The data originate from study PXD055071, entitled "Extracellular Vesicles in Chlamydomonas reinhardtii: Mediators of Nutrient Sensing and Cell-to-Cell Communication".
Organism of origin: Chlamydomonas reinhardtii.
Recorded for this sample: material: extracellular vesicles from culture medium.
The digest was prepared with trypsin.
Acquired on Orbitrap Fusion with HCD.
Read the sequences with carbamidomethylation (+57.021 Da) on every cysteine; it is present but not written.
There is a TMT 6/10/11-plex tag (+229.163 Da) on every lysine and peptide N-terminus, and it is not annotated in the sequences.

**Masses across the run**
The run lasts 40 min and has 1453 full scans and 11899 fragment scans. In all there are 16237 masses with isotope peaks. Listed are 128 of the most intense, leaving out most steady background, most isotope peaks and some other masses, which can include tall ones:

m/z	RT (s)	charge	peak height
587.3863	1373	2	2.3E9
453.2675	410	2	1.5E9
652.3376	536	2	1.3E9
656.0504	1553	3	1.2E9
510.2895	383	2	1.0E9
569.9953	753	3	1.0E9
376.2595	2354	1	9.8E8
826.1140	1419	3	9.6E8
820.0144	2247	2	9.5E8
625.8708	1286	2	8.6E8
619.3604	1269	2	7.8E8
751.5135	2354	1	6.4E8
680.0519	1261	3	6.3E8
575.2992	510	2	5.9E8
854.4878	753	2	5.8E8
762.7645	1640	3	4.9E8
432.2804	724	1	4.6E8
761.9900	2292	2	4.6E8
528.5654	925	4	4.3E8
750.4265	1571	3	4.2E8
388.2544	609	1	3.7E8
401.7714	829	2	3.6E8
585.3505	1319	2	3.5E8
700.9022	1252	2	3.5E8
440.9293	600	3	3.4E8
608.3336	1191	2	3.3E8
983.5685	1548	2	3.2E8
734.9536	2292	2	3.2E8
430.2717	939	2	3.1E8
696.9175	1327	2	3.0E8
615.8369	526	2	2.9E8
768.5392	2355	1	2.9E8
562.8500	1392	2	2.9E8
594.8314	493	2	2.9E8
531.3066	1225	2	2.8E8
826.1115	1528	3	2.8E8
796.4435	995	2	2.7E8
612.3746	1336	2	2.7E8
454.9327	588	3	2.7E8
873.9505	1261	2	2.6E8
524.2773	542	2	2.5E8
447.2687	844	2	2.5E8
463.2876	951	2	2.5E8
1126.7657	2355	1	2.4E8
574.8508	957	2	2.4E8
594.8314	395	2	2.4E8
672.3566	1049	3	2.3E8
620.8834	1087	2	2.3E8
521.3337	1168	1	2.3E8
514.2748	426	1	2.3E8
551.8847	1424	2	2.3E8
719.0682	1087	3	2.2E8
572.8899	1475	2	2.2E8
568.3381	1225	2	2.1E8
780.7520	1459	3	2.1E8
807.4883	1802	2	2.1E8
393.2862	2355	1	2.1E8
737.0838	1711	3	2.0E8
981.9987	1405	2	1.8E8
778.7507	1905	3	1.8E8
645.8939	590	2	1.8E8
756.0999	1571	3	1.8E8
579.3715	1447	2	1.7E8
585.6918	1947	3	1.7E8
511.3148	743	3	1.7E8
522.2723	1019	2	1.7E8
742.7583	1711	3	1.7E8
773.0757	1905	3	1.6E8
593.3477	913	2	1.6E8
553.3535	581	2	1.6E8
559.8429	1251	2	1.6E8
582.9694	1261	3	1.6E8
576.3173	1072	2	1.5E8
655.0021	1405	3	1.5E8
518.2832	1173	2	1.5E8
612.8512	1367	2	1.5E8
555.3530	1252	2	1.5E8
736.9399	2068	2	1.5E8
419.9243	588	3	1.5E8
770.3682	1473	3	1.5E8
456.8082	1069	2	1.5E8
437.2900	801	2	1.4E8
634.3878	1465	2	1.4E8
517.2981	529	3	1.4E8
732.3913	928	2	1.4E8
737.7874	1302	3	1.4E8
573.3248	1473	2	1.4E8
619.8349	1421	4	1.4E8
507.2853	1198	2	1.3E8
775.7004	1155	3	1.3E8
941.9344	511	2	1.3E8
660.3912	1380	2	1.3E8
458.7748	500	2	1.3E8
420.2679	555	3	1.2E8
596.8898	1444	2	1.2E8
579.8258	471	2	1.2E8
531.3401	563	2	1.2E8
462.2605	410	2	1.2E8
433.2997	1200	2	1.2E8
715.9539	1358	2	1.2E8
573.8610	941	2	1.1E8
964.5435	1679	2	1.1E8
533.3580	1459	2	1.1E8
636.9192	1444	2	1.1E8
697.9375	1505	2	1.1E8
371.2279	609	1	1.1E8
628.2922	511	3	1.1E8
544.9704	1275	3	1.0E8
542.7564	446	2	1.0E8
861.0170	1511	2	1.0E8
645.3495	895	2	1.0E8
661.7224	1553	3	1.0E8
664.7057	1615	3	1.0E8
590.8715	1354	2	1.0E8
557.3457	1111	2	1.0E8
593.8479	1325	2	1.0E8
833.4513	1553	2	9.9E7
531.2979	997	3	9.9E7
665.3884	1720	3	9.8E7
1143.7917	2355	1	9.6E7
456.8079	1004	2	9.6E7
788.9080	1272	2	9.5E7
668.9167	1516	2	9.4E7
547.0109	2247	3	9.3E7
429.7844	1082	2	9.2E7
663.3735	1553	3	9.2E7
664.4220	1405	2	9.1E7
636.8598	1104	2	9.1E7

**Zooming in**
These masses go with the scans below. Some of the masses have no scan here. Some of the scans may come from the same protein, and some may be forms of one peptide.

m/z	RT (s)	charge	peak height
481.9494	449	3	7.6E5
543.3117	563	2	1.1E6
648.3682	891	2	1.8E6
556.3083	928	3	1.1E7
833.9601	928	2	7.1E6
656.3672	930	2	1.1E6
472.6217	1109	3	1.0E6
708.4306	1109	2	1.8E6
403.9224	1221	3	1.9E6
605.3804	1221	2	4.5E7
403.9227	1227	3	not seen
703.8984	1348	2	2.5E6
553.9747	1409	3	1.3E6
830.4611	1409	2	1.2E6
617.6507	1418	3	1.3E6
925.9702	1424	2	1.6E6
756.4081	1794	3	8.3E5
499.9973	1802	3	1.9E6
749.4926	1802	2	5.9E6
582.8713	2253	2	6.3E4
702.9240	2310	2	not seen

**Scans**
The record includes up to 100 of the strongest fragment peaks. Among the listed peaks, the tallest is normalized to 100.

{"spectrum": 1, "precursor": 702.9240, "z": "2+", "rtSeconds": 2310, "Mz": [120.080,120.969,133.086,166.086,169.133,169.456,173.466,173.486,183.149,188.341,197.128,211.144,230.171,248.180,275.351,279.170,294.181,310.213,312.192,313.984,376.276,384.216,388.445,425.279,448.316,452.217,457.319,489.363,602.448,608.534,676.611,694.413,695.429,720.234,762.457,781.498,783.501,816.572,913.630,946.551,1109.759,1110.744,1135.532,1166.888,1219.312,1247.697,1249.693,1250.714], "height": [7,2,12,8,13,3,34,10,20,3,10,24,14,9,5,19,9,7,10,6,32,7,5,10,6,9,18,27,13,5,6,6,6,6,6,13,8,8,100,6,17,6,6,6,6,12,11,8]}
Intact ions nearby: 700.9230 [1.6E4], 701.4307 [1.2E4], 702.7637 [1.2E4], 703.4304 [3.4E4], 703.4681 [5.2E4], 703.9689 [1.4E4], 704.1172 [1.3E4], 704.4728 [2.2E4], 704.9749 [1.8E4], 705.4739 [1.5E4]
Peptide call: unidentified

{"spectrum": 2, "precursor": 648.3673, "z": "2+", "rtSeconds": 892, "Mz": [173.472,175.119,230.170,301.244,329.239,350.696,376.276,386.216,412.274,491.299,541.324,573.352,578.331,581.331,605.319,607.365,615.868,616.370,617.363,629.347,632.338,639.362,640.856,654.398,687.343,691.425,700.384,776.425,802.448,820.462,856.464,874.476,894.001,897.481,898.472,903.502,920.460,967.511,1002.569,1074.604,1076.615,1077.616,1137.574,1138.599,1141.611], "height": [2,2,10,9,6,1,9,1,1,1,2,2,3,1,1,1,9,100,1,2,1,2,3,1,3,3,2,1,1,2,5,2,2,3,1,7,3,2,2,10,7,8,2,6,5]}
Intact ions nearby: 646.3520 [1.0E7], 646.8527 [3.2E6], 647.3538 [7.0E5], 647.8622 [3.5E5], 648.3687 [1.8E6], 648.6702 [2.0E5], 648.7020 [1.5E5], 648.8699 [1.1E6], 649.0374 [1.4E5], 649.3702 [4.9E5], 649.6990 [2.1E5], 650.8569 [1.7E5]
Peptide call: VM[Oxidation]ELSDK (99%)
Interpreted peaks: 230.170 intact tag, 301.244 a1, 329.239 b1, 376.276 y1, 412.274 b2-CH4SO, 491.299 y2, 578.331 y3, 605.319 b3, 616.370 p-CH4SO^2+, 639.362 p-H2O^2+, 691.425 y4, 700.384 b4-H2O, 802.448 y5-H2O, 820.462 y5, 856.464 b6-CH4SO, 903.502 y6-CH4SO, 920.460 b6, 967.511 y6

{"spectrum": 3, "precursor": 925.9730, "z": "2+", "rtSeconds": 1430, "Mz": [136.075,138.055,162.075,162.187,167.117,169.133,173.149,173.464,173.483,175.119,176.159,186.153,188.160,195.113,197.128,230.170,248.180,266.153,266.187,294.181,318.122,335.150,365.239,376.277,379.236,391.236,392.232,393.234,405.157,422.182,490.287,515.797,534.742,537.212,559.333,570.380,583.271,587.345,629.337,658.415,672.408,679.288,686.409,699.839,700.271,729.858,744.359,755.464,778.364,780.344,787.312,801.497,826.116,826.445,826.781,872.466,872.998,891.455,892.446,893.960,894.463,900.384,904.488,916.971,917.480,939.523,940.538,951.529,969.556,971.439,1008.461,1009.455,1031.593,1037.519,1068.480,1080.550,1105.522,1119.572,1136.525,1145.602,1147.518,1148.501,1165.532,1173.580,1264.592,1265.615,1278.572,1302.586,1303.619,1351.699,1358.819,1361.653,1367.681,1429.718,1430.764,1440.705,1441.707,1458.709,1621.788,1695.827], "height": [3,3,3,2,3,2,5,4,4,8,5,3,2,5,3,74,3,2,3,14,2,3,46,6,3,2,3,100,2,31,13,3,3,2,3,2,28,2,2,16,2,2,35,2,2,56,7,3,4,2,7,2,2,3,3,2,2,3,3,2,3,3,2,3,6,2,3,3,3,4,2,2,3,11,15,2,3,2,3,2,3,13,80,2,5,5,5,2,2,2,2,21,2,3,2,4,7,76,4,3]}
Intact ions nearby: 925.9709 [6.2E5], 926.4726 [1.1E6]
Peptide call: YPPVPPAISYDSCR (99%)
Interpreted peaks: 136.075 imm Y, 167.117 PP-CO internal, 169.133 PV-CO internal, 175.119 y1, 195.113 PP internal, 197.128 PV internal, 230.170 intact tag, 294.181 PPV internal, 318.122 y2-NH3, 335.150 y2, 365.239 a1, 379.236 PPAI internal, 391.236 PPVP internal, 393.234 b1, 405.157 y3-NH3, 422.182 y3, 490.287 b2, 534.742 y9^2+, 537.212 y4, 583.271 y10^2+, 587.345 b3, 658.415 a4, 686.409 b4, 700.271 y5, 729.858 y13^2+, 787.312 y6, 900.384 y7, 916.971 p-H2O^2+, 1068.480 y9, 1147.518 y10-H2O, 1148.501 y10-NH3, 1165.532 y10, 1264.592 y11, 1361.653 y12, 1440.705 y13-H2O, 1441.707 y13-H2O isotope, 1458.709 y13

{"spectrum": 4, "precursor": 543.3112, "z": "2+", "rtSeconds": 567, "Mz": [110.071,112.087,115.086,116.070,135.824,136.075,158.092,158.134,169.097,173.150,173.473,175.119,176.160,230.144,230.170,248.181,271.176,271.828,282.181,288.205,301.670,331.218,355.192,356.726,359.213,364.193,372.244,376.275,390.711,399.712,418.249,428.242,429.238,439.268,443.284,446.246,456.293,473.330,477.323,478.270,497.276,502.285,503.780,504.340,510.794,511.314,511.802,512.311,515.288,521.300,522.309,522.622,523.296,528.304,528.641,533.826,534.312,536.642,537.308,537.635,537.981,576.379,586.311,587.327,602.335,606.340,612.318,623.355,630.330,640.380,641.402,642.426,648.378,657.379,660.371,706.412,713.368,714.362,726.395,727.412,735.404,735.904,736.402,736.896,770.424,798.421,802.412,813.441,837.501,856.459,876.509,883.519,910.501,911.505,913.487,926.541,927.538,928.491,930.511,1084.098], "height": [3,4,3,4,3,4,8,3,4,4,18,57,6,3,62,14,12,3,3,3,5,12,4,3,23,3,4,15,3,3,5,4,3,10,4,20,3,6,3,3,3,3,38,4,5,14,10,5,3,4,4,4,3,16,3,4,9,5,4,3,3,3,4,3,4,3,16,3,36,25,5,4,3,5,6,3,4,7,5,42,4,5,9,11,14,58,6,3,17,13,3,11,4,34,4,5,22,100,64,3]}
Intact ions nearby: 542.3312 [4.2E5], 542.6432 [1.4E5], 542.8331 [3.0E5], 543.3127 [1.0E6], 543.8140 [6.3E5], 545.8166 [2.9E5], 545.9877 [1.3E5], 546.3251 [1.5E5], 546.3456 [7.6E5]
Peptide call: ESPSPALR (95%)
Interpreted peaks: 112.087 imm R-NH3, 158.092 y1-NH3, 175.119 y1, 230.170 intact tag, 271.176 y2-NH3, 282.181 PAL internal, 288.205 y2, 331.218 a1, 359.213 b1, 418.249 a2, 439.268 y4-NH3, 446.246 b2, 456.293 y4, 534.312 p-H2O^2+, 602.335 a4, 612.318 b4-H2O, 623.355 y6-NH3, 630.330 b4, 640.380 y6, 727.412 y7, 770.424 a6, 798.421 b6, 911.505 b7

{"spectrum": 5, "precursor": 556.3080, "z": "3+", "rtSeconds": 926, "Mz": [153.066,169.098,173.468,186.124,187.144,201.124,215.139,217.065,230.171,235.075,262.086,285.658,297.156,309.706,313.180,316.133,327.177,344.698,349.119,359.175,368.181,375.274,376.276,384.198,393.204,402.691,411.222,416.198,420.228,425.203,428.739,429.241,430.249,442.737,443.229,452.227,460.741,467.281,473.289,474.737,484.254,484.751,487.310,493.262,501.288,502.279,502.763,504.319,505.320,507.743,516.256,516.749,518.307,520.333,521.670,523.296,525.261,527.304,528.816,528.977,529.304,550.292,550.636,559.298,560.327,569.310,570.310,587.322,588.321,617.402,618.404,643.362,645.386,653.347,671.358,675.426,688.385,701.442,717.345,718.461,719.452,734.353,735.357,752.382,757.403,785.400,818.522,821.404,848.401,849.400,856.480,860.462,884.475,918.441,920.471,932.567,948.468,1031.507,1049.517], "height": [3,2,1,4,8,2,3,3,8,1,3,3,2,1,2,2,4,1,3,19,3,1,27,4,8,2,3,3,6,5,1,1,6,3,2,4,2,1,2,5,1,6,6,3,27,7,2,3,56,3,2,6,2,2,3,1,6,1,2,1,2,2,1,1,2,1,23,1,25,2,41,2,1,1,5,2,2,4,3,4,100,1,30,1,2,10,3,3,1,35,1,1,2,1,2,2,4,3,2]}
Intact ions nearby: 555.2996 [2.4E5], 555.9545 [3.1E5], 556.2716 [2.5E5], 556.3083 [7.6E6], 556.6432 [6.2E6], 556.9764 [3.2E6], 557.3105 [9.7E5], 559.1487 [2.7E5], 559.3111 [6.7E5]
Peptide call: EAASM[Oxidation]NVTLEK (99%)
Interpreted peaks: 187.144 TL-CO internal, 201.124 VT internal, 215.139 TL internal, 217.065 SM[Oxidation]-H2O internal, 230.171 intact tag, 235.075 SM[Oxidation] internal, 262.086 M[Oxidation]N internal, 309.706 y3^2+, 349.119 SM[Oxidation]N internal, 376.276 y1, 430.249 b2, 473.289 a3, 487.310 y2-H2O, 501.288 b3, 505.320 y2, 550.636 p-NH3^3+, 560.327 a4, 570.310 b4-H2O, 588.321 b4, 618.404 y3, 671.358 b5-CH4SO, 701.442 y4-H2O, 717.345 b5-H2O, 719.452 y4, 735.357 b5, 785.400 b6-CH4SO, 818.522 y5, 821.404 a6, 849.400 b6, 884.475 b7-CH4SO, 920.471 a7, 932.567 y6, 948.468 b7, 1031.507 b8-H2O, 1049.517 b8

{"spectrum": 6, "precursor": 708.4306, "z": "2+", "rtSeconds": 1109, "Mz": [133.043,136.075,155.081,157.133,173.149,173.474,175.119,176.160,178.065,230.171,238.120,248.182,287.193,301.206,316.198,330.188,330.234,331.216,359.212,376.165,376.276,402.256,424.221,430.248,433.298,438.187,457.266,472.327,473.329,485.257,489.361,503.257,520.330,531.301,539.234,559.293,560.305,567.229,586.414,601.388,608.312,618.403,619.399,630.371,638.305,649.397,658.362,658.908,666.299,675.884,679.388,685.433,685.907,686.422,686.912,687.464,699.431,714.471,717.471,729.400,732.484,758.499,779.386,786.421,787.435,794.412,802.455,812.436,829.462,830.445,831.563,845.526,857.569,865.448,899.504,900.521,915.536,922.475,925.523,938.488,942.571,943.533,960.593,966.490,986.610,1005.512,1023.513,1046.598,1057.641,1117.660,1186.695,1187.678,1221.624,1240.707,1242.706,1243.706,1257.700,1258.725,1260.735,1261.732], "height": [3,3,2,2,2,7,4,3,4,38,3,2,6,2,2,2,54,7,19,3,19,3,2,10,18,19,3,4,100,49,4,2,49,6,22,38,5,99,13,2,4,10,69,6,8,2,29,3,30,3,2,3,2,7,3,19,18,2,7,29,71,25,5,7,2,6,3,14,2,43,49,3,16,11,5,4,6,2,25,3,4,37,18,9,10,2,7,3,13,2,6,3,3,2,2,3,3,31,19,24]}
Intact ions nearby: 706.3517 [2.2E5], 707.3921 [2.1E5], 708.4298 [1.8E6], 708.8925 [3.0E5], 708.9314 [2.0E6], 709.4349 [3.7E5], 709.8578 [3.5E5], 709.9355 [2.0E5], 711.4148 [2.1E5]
Peptide call: EAEVATLPK (99%)
Interpreted peaks: 230.171 intact tag, 331.216 a1, 359.212 b1, 376.276 y1, 402.256 a2, 430.248 b2, 473.329 y2, 531.301 a3, 559.293 b3, 586.414 y3, 630.371 a4, 658.362 b4, 687.464 y4, 699.431 p-H2O^2+, 729.400 b5, 758.499 y5, 802.455 a6, 812.436 b6-H2O, 830.445 b6, 857.569 y6, 915.536 a7, 925.523 b7-H2O, 943.533 b7, 986.610 y7, 1057.641 y8

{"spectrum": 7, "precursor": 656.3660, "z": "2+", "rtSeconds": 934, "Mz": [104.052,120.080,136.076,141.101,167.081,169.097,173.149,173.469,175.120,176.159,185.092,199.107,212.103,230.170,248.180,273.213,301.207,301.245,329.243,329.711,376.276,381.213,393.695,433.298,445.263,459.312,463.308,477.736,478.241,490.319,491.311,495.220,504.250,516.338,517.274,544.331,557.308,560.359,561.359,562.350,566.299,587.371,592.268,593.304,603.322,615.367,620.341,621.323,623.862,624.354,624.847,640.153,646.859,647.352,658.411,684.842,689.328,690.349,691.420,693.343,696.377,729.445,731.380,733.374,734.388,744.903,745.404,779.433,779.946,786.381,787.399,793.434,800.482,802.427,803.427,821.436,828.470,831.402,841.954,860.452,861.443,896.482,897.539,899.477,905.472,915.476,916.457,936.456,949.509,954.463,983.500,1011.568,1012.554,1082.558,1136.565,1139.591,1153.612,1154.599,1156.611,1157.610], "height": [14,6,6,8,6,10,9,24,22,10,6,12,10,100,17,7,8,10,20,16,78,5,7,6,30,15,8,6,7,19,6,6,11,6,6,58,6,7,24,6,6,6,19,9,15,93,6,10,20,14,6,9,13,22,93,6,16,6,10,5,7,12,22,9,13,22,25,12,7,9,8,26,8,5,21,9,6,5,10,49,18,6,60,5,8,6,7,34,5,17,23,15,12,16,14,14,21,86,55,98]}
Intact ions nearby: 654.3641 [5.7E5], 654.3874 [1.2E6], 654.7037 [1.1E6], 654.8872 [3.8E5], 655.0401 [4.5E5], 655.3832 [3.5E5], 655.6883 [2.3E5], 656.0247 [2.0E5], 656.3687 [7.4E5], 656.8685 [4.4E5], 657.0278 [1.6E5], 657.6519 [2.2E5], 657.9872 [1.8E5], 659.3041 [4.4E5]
Peptide call: VM[Dioxidation]ELSDK (35%) or anything else (65%)
Interpreted peaks: 104.052 imm M, 230.170 intact tag, 301.245 a1, 329.243 b1, 376.276 y1, 491.311 y2, 621.323 b3, 647.352 p-H2O^2+, 691.420 y4, 734.388 b4, 793.434 a5, 803.427 b5-H2O, 821.436 b5, 936.456 b6, 983.500 y6

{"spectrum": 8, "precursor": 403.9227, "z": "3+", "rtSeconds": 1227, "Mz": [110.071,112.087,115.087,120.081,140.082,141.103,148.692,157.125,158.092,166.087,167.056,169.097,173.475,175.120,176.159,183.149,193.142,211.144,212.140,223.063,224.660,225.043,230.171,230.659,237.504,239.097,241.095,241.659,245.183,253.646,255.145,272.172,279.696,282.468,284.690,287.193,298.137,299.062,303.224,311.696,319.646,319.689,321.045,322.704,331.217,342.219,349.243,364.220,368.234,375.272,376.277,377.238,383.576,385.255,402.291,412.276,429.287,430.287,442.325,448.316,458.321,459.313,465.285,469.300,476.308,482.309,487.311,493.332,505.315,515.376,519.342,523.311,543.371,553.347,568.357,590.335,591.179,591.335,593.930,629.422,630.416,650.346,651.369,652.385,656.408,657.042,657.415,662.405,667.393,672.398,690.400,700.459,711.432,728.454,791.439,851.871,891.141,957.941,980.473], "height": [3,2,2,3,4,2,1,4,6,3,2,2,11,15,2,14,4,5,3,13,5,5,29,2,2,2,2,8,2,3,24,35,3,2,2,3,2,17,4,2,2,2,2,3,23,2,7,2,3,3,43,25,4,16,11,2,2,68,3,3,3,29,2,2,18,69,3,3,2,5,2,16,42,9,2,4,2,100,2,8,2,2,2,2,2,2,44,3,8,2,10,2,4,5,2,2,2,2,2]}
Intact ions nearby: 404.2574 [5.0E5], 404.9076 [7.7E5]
Peptide call: TVLNAPLPR (99%)
Interpreted peaks: 112.087 imm R-NH3, 141.103 AP-CO internal, 158.092 y1-NH3, 169.097 AP internal, 175.120 y1, 183.149 PL-CO internal, 211.144 PL internal, 230.171 intact tag, 241.659 y4^2+, 255.145 y2-NH3, 272.172 y2, 303.224 a1, 331.217 b1, 368.234 y3-NH3, 385.255 y3, 402.291 a2, 412.276 b2-H2O, 430.287 b2, 465.285 y4-NH3, 482.309 y4, 515.376 a3, 543.371 b3, 553.347 y5, 629.422 a4, 657.415 b4, 667.393 y6, 700.459 a5, 711.432 b5-NH3, 728.454 b5

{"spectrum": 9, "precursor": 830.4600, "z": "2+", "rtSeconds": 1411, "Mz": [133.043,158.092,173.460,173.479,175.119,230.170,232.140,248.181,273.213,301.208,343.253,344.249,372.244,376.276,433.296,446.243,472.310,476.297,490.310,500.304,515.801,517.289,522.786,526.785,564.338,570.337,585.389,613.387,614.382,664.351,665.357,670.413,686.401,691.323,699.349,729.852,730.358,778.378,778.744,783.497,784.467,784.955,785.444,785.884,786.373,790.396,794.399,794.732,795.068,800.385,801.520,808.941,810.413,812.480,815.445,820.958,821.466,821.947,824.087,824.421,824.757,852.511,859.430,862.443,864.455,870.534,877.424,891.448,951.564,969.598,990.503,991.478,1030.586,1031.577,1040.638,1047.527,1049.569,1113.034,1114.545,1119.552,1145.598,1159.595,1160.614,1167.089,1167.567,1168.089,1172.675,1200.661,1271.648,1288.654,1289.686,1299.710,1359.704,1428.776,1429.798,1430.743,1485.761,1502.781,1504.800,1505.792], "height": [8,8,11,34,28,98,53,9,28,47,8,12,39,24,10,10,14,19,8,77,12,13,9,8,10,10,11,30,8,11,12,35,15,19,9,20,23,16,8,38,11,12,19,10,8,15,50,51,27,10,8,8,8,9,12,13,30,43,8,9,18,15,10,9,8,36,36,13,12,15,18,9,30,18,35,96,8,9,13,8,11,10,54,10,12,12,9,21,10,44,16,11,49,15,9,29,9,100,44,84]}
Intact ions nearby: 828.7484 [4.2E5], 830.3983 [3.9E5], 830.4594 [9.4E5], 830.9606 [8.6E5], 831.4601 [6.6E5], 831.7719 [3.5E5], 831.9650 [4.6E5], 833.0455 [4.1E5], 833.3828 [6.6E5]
Peptide call: AAQLGLSVACVEGR (99%)
Interpreted peaks: 133.043 imm C(cam), 158.092 y1-NH3, 175.119 y1, 230.170 intact tag, 232.140 y2, 273.213 a1, 301.208 b1, 344.249 a2, 372.244 b2, 472.310 a3, 500.304 b3, 585.389 a4, 613.387 b4, 670.413 b5, 691.323 y6, 783.497 b6, 790.396 y7, 821.466 p-H2O^2+, 821.947 p-NH3^2+, 852.511 b7-H2O, 870.534 b7, 877.424 y8, 969.598 b8, 990.503 y9, 1040.638 b9, 1047.527 y10, 1160.614 y11, 1172.675 a10, 1200.661 b10, 1271.648 y12-NH3, 1288.654 y12, 1299.710 b11, 1359.704 y13, 1428.776 b12

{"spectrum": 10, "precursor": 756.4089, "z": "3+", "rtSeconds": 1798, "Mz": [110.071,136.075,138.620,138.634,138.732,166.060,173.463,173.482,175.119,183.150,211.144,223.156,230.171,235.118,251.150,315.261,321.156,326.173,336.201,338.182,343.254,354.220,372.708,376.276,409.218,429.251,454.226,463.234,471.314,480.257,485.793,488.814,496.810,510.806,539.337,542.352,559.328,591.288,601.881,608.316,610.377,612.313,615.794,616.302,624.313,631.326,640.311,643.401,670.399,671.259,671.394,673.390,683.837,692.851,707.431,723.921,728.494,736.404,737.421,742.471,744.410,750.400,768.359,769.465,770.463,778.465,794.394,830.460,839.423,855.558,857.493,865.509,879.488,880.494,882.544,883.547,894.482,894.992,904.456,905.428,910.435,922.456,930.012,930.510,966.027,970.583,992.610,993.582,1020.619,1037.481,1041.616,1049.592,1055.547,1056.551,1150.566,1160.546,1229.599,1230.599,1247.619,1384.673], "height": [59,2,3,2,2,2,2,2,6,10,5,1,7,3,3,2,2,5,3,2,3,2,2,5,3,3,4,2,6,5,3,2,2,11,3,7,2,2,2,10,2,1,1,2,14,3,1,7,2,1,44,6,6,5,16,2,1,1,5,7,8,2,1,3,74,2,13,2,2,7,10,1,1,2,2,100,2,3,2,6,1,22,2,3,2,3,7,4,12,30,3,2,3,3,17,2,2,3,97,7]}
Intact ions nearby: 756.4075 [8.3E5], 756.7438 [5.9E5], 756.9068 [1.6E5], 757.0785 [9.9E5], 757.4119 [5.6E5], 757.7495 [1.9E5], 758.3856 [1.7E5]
Peptide call: LQAEVLHPLDQWQAAYR (99%)
Interpreted peaks: 110.071 imm H, 136.075 imm Y, 175.119 y1, 183.150 PL-CO internal, 211.144 PL internal, 223.156 LH-CO internal, 230.171 intact tag, 235.118 HP internal, 251.150 LH internal, 315.261 a1, 321.156 y2-NH3, 326.173 PLD internal, 338.182 y2, 343.254 b1, 409.218 y3, 463.234 y4-NH3, 471.314 b2, 480.257 y4, 510.806 b7^2+, 542.352 b3, 559.328 b8^2+, 591.288 y5-NH3, 608.316 y5, 615.794 y10-NH3^2+, 616.302 y10-NH3^2+ isotope, 624.313 y10^2+, 640.311 PLDQW internal, 643.401 a4, 671.394 b4, 673.390 b10^2+, 683.837 y11-H2O^2+, 737.421 b11^2+, 742.471 a5, 750.400 p-H2O^3+, 770.463 b5, 794.394 y6, 830.460 b12^2+, 855.558 a6, 883.547 b6, 894.482 b13^2+, 894.992 b13^2+ isotope, 905.428 y7-NH3, 922.456 y7, 930.012 b14^2+, 930.510 b14^2+ isotope, 1037.481 y8, 1150.566 y9, 1229.599 y10-H2O, 1230.599 y10-NH3, 1247.619 y10, 1384.673 y11

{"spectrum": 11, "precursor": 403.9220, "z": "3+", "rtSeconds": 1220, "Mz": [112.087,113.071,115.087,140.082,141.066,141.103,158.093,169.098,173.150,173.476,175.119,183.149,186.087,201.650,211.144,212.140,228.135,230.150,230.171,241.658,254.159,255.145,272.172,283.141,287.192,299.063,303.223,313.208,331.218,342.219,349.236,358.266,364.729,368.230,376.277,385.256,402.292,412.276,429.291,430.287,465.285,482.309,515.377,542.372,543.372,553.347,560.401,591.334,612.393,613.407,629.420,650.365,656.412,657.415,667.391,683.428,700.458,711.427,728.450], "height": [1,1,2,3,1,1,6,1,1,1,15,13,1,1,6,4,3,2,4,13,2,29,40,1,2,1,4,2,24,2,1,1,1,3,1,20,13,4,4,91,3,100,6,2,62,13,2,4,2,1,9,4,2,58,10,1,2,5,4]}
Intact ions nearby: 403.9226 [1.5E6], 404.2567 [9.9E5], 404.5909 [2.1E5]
Same precursor as scan 8 and at about the same time. The peaks in common include that scan's b5, y1, y2, y3, y4, y4^2+, y5 and y6.
Peptide call: TVLNAPLPR (99%)
Interpreted peaks: 112.087 imm R-NH3, 141.103 AP-CO internal, 158.093 y1-NH3, 169.098 AP internal, 175.119 y1, 183.149 PL-CO internal, 186.087 NA internal, 211.144 PL internal, 228.135 LN internal, 230.171 intact tag, 241.658 y4^2+, 255.145 y2-NH3, 272.172 y2, 283.141 NAP internal, 303.223 a1, 331.218 b1, 368.230 y3-NH3, 385.256 y3, 402.292 a2, 412.276 b2-H2O, 430.287 b2, 465.285 y4-NH3, 482.309 y4, 515.377 a3, 543.372 b3, 553.347 y5, 629.420 a4, 650.365 y6-NH3, 657.415 b4, 667.391 y6, 700.458 a5, 711.427 b5-NH3, 728.450 b5

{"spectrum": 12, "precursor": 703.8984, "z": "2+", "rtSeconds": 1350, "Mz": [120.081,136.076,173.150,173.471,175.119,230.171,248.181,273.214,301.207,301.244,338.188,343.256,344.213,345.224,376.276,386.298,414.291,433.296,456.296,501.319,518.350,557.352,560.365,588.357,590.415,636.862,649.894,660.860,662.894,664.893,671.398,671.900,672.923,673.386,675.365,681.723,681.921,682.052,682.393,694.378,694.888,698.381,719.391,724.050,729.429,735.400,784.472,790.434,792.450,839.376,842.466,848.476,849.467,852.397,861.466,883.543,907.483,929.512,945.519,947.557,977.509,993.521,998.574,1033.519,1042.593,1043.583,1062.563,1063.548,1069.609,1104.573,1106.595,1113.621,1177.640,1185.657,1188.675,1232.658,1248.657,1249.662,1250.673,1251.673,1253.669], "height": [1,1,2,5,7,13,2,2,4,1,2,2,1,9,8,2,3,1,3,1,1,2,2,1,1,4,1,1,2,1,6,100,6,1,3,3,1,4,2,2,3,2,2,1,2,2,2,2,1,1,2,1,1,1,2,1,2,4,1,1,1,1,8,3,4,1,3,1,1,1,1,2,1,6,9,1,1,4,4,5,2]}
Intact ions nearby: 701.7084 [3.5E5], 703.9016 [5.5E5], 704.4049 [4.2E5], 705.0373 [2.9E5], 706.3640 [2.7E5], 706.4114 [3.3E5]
Peptide call: AISSM[Oxidation]LVDAVR (90%)
Interpreted peaks: 175.119 y1, 230.171 intact tag, 273.214 a1, 301.207 b1, 345.224 y3, 386.298 a2, 414.291 b2, 501.319 b3, 560.365 a4, 588.357 b4, 671.398 b5-CH4SO, 671.900 p-CH4SO^2+, 694.888 p-H2O^2+, 735.400 b5, 784.472 b6-CH4SO, 848.476 b6, 883.543 b7-CH4SO, 929.512 y9-CH4SO, 947.557 b7, 993.521 y9, 998.574 b8-CH4SO, 1042.593 y10-CH4SO, 1062.563 b8, 1069.609 b9-CH4SO, 1106.595 y10, 1232.658 b10

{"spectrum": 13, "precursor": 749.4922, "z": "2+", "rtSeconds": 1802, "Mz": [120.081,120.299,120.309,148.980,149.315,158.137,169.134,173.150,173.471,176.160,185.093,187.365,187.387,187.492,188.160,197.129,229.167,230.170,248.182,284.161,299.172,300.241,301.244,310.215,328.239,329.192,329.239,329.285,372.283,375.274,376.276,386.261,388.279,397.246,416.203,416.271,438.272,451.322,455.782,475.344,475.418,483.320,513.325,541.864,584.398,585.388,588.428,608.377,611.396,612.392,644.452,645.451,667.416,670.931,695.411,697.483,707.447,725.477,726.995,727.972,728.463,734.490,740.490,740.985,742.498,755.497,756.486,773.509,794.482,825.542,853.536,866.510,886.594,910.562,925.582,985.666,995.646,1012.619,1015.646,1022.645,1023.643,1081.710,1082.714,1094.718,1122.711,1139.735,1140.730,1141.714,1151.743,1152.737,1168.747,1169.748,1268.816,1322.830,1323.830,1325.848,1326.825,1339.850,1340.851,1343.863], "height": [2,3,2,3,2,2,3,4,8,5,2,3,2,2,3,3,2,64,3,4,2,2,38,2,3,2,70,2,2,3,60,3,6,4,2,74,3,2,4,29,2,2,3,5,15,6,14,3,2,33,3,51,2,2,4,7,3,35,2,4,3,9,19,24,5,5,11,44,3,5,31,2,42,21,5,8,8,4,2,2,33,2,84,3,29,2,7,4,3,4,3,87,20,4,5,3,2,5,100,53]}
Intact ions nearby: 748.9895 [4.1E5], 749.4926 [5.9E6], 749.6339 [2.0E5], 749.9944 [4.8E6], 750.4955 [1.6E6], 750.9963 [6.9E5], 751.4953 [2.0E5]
Peptide call: VSPVLQGLVK (99%)
Interpreted peaks: 169.134 PV-CO internal, 185.093 SP internal, 197.129 PV internal, 230.170 intact tag, 284.161 SPV internal, 299.172 LQG internal, 301.244 a1, 310.215 PVL internal, 329.239 b1, 376.276 y1, 388.279 a2, 397.246 SPVL internal, 416.271 b2, 438.272 PVLQ internal, 475.344 y2, 513.325 b3, 541.864 y8^2+, 584.398 a4, 588.428 y3, 608.377 PVLQGL internal, 612.392 b4, 645.451 y4, 697.483 a5, 725.477 b5, 740.490 p-H2O^2+, 740.985 p-NH3^2+, 756.486 y5-NH3, 773.509 y5, 825.542 a6, 853.536 b6, 886.594 y6, 910.562 b7, 985.666 y7, 995.646 a8, 1023.643 b8, 1082.714 y8, 1094.718 a9, 1122.711 b9, 1151.743 y9-H2O, 1152.737 y9-H2O isotope, 1169.748 y9

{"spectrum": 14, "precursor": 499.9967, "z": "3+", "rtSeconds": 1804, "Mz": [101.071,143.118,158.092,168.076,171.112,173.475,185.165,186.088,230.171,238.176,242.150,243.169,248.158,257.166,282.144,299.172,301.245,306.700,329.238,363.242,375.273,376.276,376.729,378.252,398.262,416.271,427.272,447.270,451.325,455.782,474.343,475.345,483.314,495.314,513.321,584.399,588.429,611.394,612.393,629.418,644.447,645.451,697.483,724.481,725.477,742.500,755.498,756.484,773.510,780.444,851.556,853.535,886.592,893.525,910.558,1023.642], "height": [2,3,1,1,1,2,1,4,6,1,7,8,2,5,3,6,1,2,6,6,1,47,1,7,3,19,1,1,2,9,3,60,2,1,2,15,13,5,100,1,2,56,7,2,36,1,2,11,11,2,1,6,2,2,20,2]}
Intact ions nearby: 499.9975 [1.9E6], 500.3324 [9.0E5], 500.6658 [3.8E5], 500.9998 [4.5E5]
The same neutral mass as scan 13, at another charge and at about the same time. Recurring here: that scan's b7, b8, y1, y2, y3, y4, y5 and y6.
Peptide call: VSPVLQGLVK (99%)
Interpreted peaks: 101.071 imm Q, 143.118 GL-CO internal, 158.092 QG-CO internal, 171.112 GL internal, 186.088 QG internal, 230.171 intact tag, 238.176 y2^2+, 242.150 LQ internal, 299.172 LQG internal, 301.245 a1, 329.238 b1, 376.276 y1, 398.262 b2-H2O, 416.271 b2, 475.345 y2, 495.314 b3-H2O, 513.321 b3, 584.399 a4, 588.429 y3, 612.393 b4, 645.451 y4, 697.483 a5, 725.477 b5, 756.484 y5-NH3, 773.510 y5, 853.535 b6, 886.592 y6, 893.525 b7-NH3, 910.558 b7, 1023.642 b8

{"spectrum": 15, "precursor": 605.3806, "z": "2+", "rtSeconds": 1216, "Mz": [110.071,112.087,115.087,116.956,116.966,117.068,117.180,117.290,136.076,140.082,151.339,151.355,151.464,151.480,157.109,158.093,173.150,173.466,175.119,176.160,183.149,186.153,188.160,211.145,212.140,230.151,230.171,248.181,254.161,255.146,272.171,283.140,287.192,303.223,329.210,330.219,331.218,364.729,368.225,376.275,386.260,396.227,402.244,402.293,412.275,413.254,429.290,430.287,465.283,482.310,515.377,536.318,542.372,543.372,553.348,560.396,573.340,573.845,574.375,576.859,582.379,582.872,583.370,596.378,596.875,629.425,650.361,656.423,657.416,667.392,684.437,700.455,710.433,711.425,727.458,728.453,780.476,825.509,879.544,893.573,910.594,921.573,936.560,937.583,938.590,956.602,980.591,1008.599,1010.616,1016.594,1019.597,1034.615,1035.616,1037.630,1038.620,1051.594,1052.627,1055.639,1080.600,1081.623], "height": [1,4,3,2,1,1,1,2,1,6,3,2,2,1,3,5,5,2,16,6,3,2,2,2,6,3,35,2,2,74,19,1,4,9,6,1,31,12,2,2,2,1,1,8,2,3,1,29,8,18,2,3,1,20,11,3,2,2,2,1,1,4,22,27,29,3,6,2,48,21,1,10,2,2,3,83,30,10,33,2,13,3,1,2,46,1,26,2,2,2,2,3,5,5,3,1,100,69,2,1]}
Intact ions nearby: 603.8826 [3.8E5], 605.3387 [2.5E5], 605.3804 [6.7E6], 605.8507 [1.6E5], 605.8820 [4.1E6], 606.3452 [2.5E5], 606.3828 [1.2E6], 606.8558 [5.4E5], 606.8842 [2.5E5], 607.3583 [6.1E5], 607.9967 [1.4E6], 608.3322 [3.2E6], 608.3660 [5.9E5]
The same neutral mass as scan 8, in a different charge state and at about the same time. Shared peaks include scan 8's b3, b4, b5, y1, y2, y4, y5 and y6.
Peptide call: TVLNAPLPR (99%)
Interpreted peaks: 112.087 imm R-NH3, 157.109 y1-H2O, 158.093 y1-NH3, 175.119 y1, 183.149 PL-CO internal, 211.145 PL internal, 230.171 intact tag, 254.161 y2-H2O, 255.146 y2-NH3, 272.171 y2, 283.140 NAP internal, 303.223 a1, 331.218 b1, 396.227 LNAP internal, 402.293 a2, 412.275 b2-H2O, 430.287 b2, 465.283 y4-NH3, 482.310 y4, 515.377 a3, 536.318 y5-NH3, 543.372 b3, 553.348 y5, 596.378 p-H2O^2+, 596.875 p-H2O^2+ isotope, 629.425 a4, 650.361 y6-NH3, 657.416 b4, 667.392 y6, 700.455 a5, 711.425 b5-NH3, 728.453 b5, 780.476 y7, 825.509 b6, 879.544 y8, 910.594 a7, 938.590 b7

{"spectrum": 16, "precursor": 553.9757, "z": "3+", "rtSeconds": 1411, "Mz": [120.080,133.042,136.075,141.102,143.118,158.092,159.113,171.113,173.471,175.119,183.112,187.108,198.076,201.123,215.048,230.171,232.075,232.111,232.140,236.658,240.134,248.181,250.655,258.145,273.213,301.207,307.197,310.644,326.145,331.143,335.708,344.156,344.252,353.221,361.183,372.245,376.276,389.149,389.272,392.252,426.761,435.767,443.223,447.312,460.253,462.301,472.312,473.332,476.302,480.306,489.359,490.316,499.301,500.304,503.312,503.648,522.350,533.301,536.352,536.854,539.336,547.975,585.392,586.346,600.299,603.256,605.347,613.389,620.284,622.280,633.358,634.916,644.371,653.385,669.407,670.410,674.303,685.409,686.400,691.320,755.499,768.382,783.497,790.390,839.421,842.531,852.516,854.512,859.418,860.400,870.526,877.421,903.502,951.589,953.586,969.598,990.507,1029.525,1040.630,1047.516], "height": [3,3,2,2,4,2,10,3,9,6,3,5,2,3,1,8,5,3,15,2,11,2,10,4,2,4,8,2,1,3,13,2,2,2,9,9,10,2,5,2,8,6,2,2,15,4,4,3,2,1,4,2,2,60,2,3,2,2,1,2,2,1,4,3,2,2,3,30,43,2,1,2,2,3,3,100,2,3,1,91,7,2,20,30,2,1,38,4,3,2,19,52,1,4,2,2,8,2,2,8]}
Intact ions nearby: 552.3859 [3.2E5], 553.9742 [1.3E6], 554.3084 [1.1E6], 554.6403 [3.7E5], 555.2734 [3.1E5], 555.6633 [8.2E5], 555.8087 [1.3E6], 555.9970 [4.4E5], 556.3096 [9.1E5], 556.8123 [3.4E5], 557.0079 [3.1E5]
Same neutral mass as scan 9, at another charge and at about the same time. The peaks in common include that scan's b8, b9, y1, y2, y6, y7, y8 and y9.
Peptide call: AAQLGLSVACVEGR (99%)
Interpreted peaks: 133.042 imm C(cam), 143.118 LG-CO internal, 158.092 y1-NH3, 159.113 SV-CO internal, 171.113 LG internal, 175.119 y1, 183.112 LS-H2O internal, 187.108 SV internal, 201.123 LS internal, 230.171 intact tag, 232.075 AC internal, 232.140 y2, 240.134 GLS-H2O internal, 258.145 GLS internal, 273.213 a1, 301.207 b1, 310.644 y5^2+, 331.143 VAC internal, 344.156 y3-NH3, 344.252 a2, 361.183 y3, 372.245 b2, 389.149 CVE internal, 443.223 y4-NH3, 460.253 y4, 472.312 a3, 500.304 b3, 547.975 p-H2O^3+, 585.392 a4, 603.256 y5-NH3, 613.389 b4, 620.284 y5, 653.385 b5-NH3, 670.410 b5, 691.320 y6, 755.499 a6, 783.497 b6, 790.390 y7, 842.531 a7, 852.516 b7-H2O, 859.418 y8-H2O, 860.400 y8-NH3, 870.526 b7, 877.421 y8, 951.589 b8-H2O, 969.598 b8, 990.507 y9, 1029.525 y10-H2O, 1040.630 b9

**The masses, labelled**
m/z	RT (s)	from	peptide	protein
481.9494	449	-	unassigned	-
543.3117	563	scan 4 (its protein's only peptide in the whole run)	ESPSPALR	Serine/threonine-protein kinase TOR (A0A2K3DEZ8) (rests on one peptide)
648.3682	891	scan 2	VM[Oxidation]ELSDK	BAR domain-containing protein (A8IZS7)
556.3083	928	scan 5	EAASM[Oxidation]NVTLEK	BAR domain-containing protein (A8IZS7)
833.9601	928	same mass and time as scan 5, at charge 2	EAASM[Oxidation]NVTLEK	BAR domain-containing protein (A8IZS7)
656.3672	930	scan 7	VM[Dioxidation]ELSDK (only a guess)	BAR domain-containing protein (A8IZS7), if the peptide is right
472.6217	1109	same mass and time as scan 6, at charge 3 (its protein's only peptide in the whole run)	EAEVATLPK	Guanylate kinase 1 (A0A2K3DEF1) (rests on one peptide)
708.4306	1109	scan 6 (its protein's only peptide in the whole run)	EAEVATLPK	Guanylate kinase 1 (A0A2K3DEF1) (rests on one peptide)
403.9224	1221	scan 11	TVLNAPLPR	BAR domain-containing protein (A8IZS7)
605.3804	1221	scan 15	TVLNAPLPR	BAR domain-containing protein (A8IZS7)
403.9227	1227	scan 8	TVLNAPLPR	BAR domain-containing protein (A8IZS7)
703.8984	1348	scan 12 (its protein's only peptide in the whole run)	AISSM[Oxidation]LVDAVR	NAR1.3 (Q6IYG1) (rests on one peptide)
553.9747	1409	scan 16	AAQLGLSVACVEGR	Dihydrolipoyl dehydrogenase (A8J1T4)
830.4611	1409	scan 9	AAQLGLSVACVEGR	Dihydrolipoyl dehydrogenase (A8J1T4)
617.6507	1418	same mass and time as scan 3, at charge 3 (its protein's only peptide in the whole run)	YPPVPPAISYDSCR	Pyrrolo-quinoline quinone repeat domain-containing protein (A0A2K3CSM3) (rests on one peptide)
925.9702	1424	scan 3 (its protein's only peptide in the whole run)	YPPVPPAISYDSCR	Pyrrolo-quinoline quinone repeat domain-containing protein (A0A2K3CSM3) (rests on one peptide)
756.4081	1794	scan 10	LQAEVLHPLDQWQAAYR	BAR domain-containing protein (A8IZS7)
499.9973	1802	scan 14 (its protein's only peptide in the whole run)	VSPVLQGLVK	beta-CA2 (rests on one peptide)
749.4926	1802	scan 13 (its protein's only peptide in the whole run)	VSPVLQGLVK	beta-CA2 (rests on one peptide)
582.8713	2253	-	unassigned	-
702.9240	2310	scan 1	unassigned	-

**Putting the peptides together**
- Scans 2, 5, 8, 10, 11 and 15: 4 peptides of BAR domain-containing protein (CHLRE_09g392500v5, A8IZS7). These scans cover residues 69-84, 116-132 and 154-164 of its 340 residues. Scan 7 may belong here too.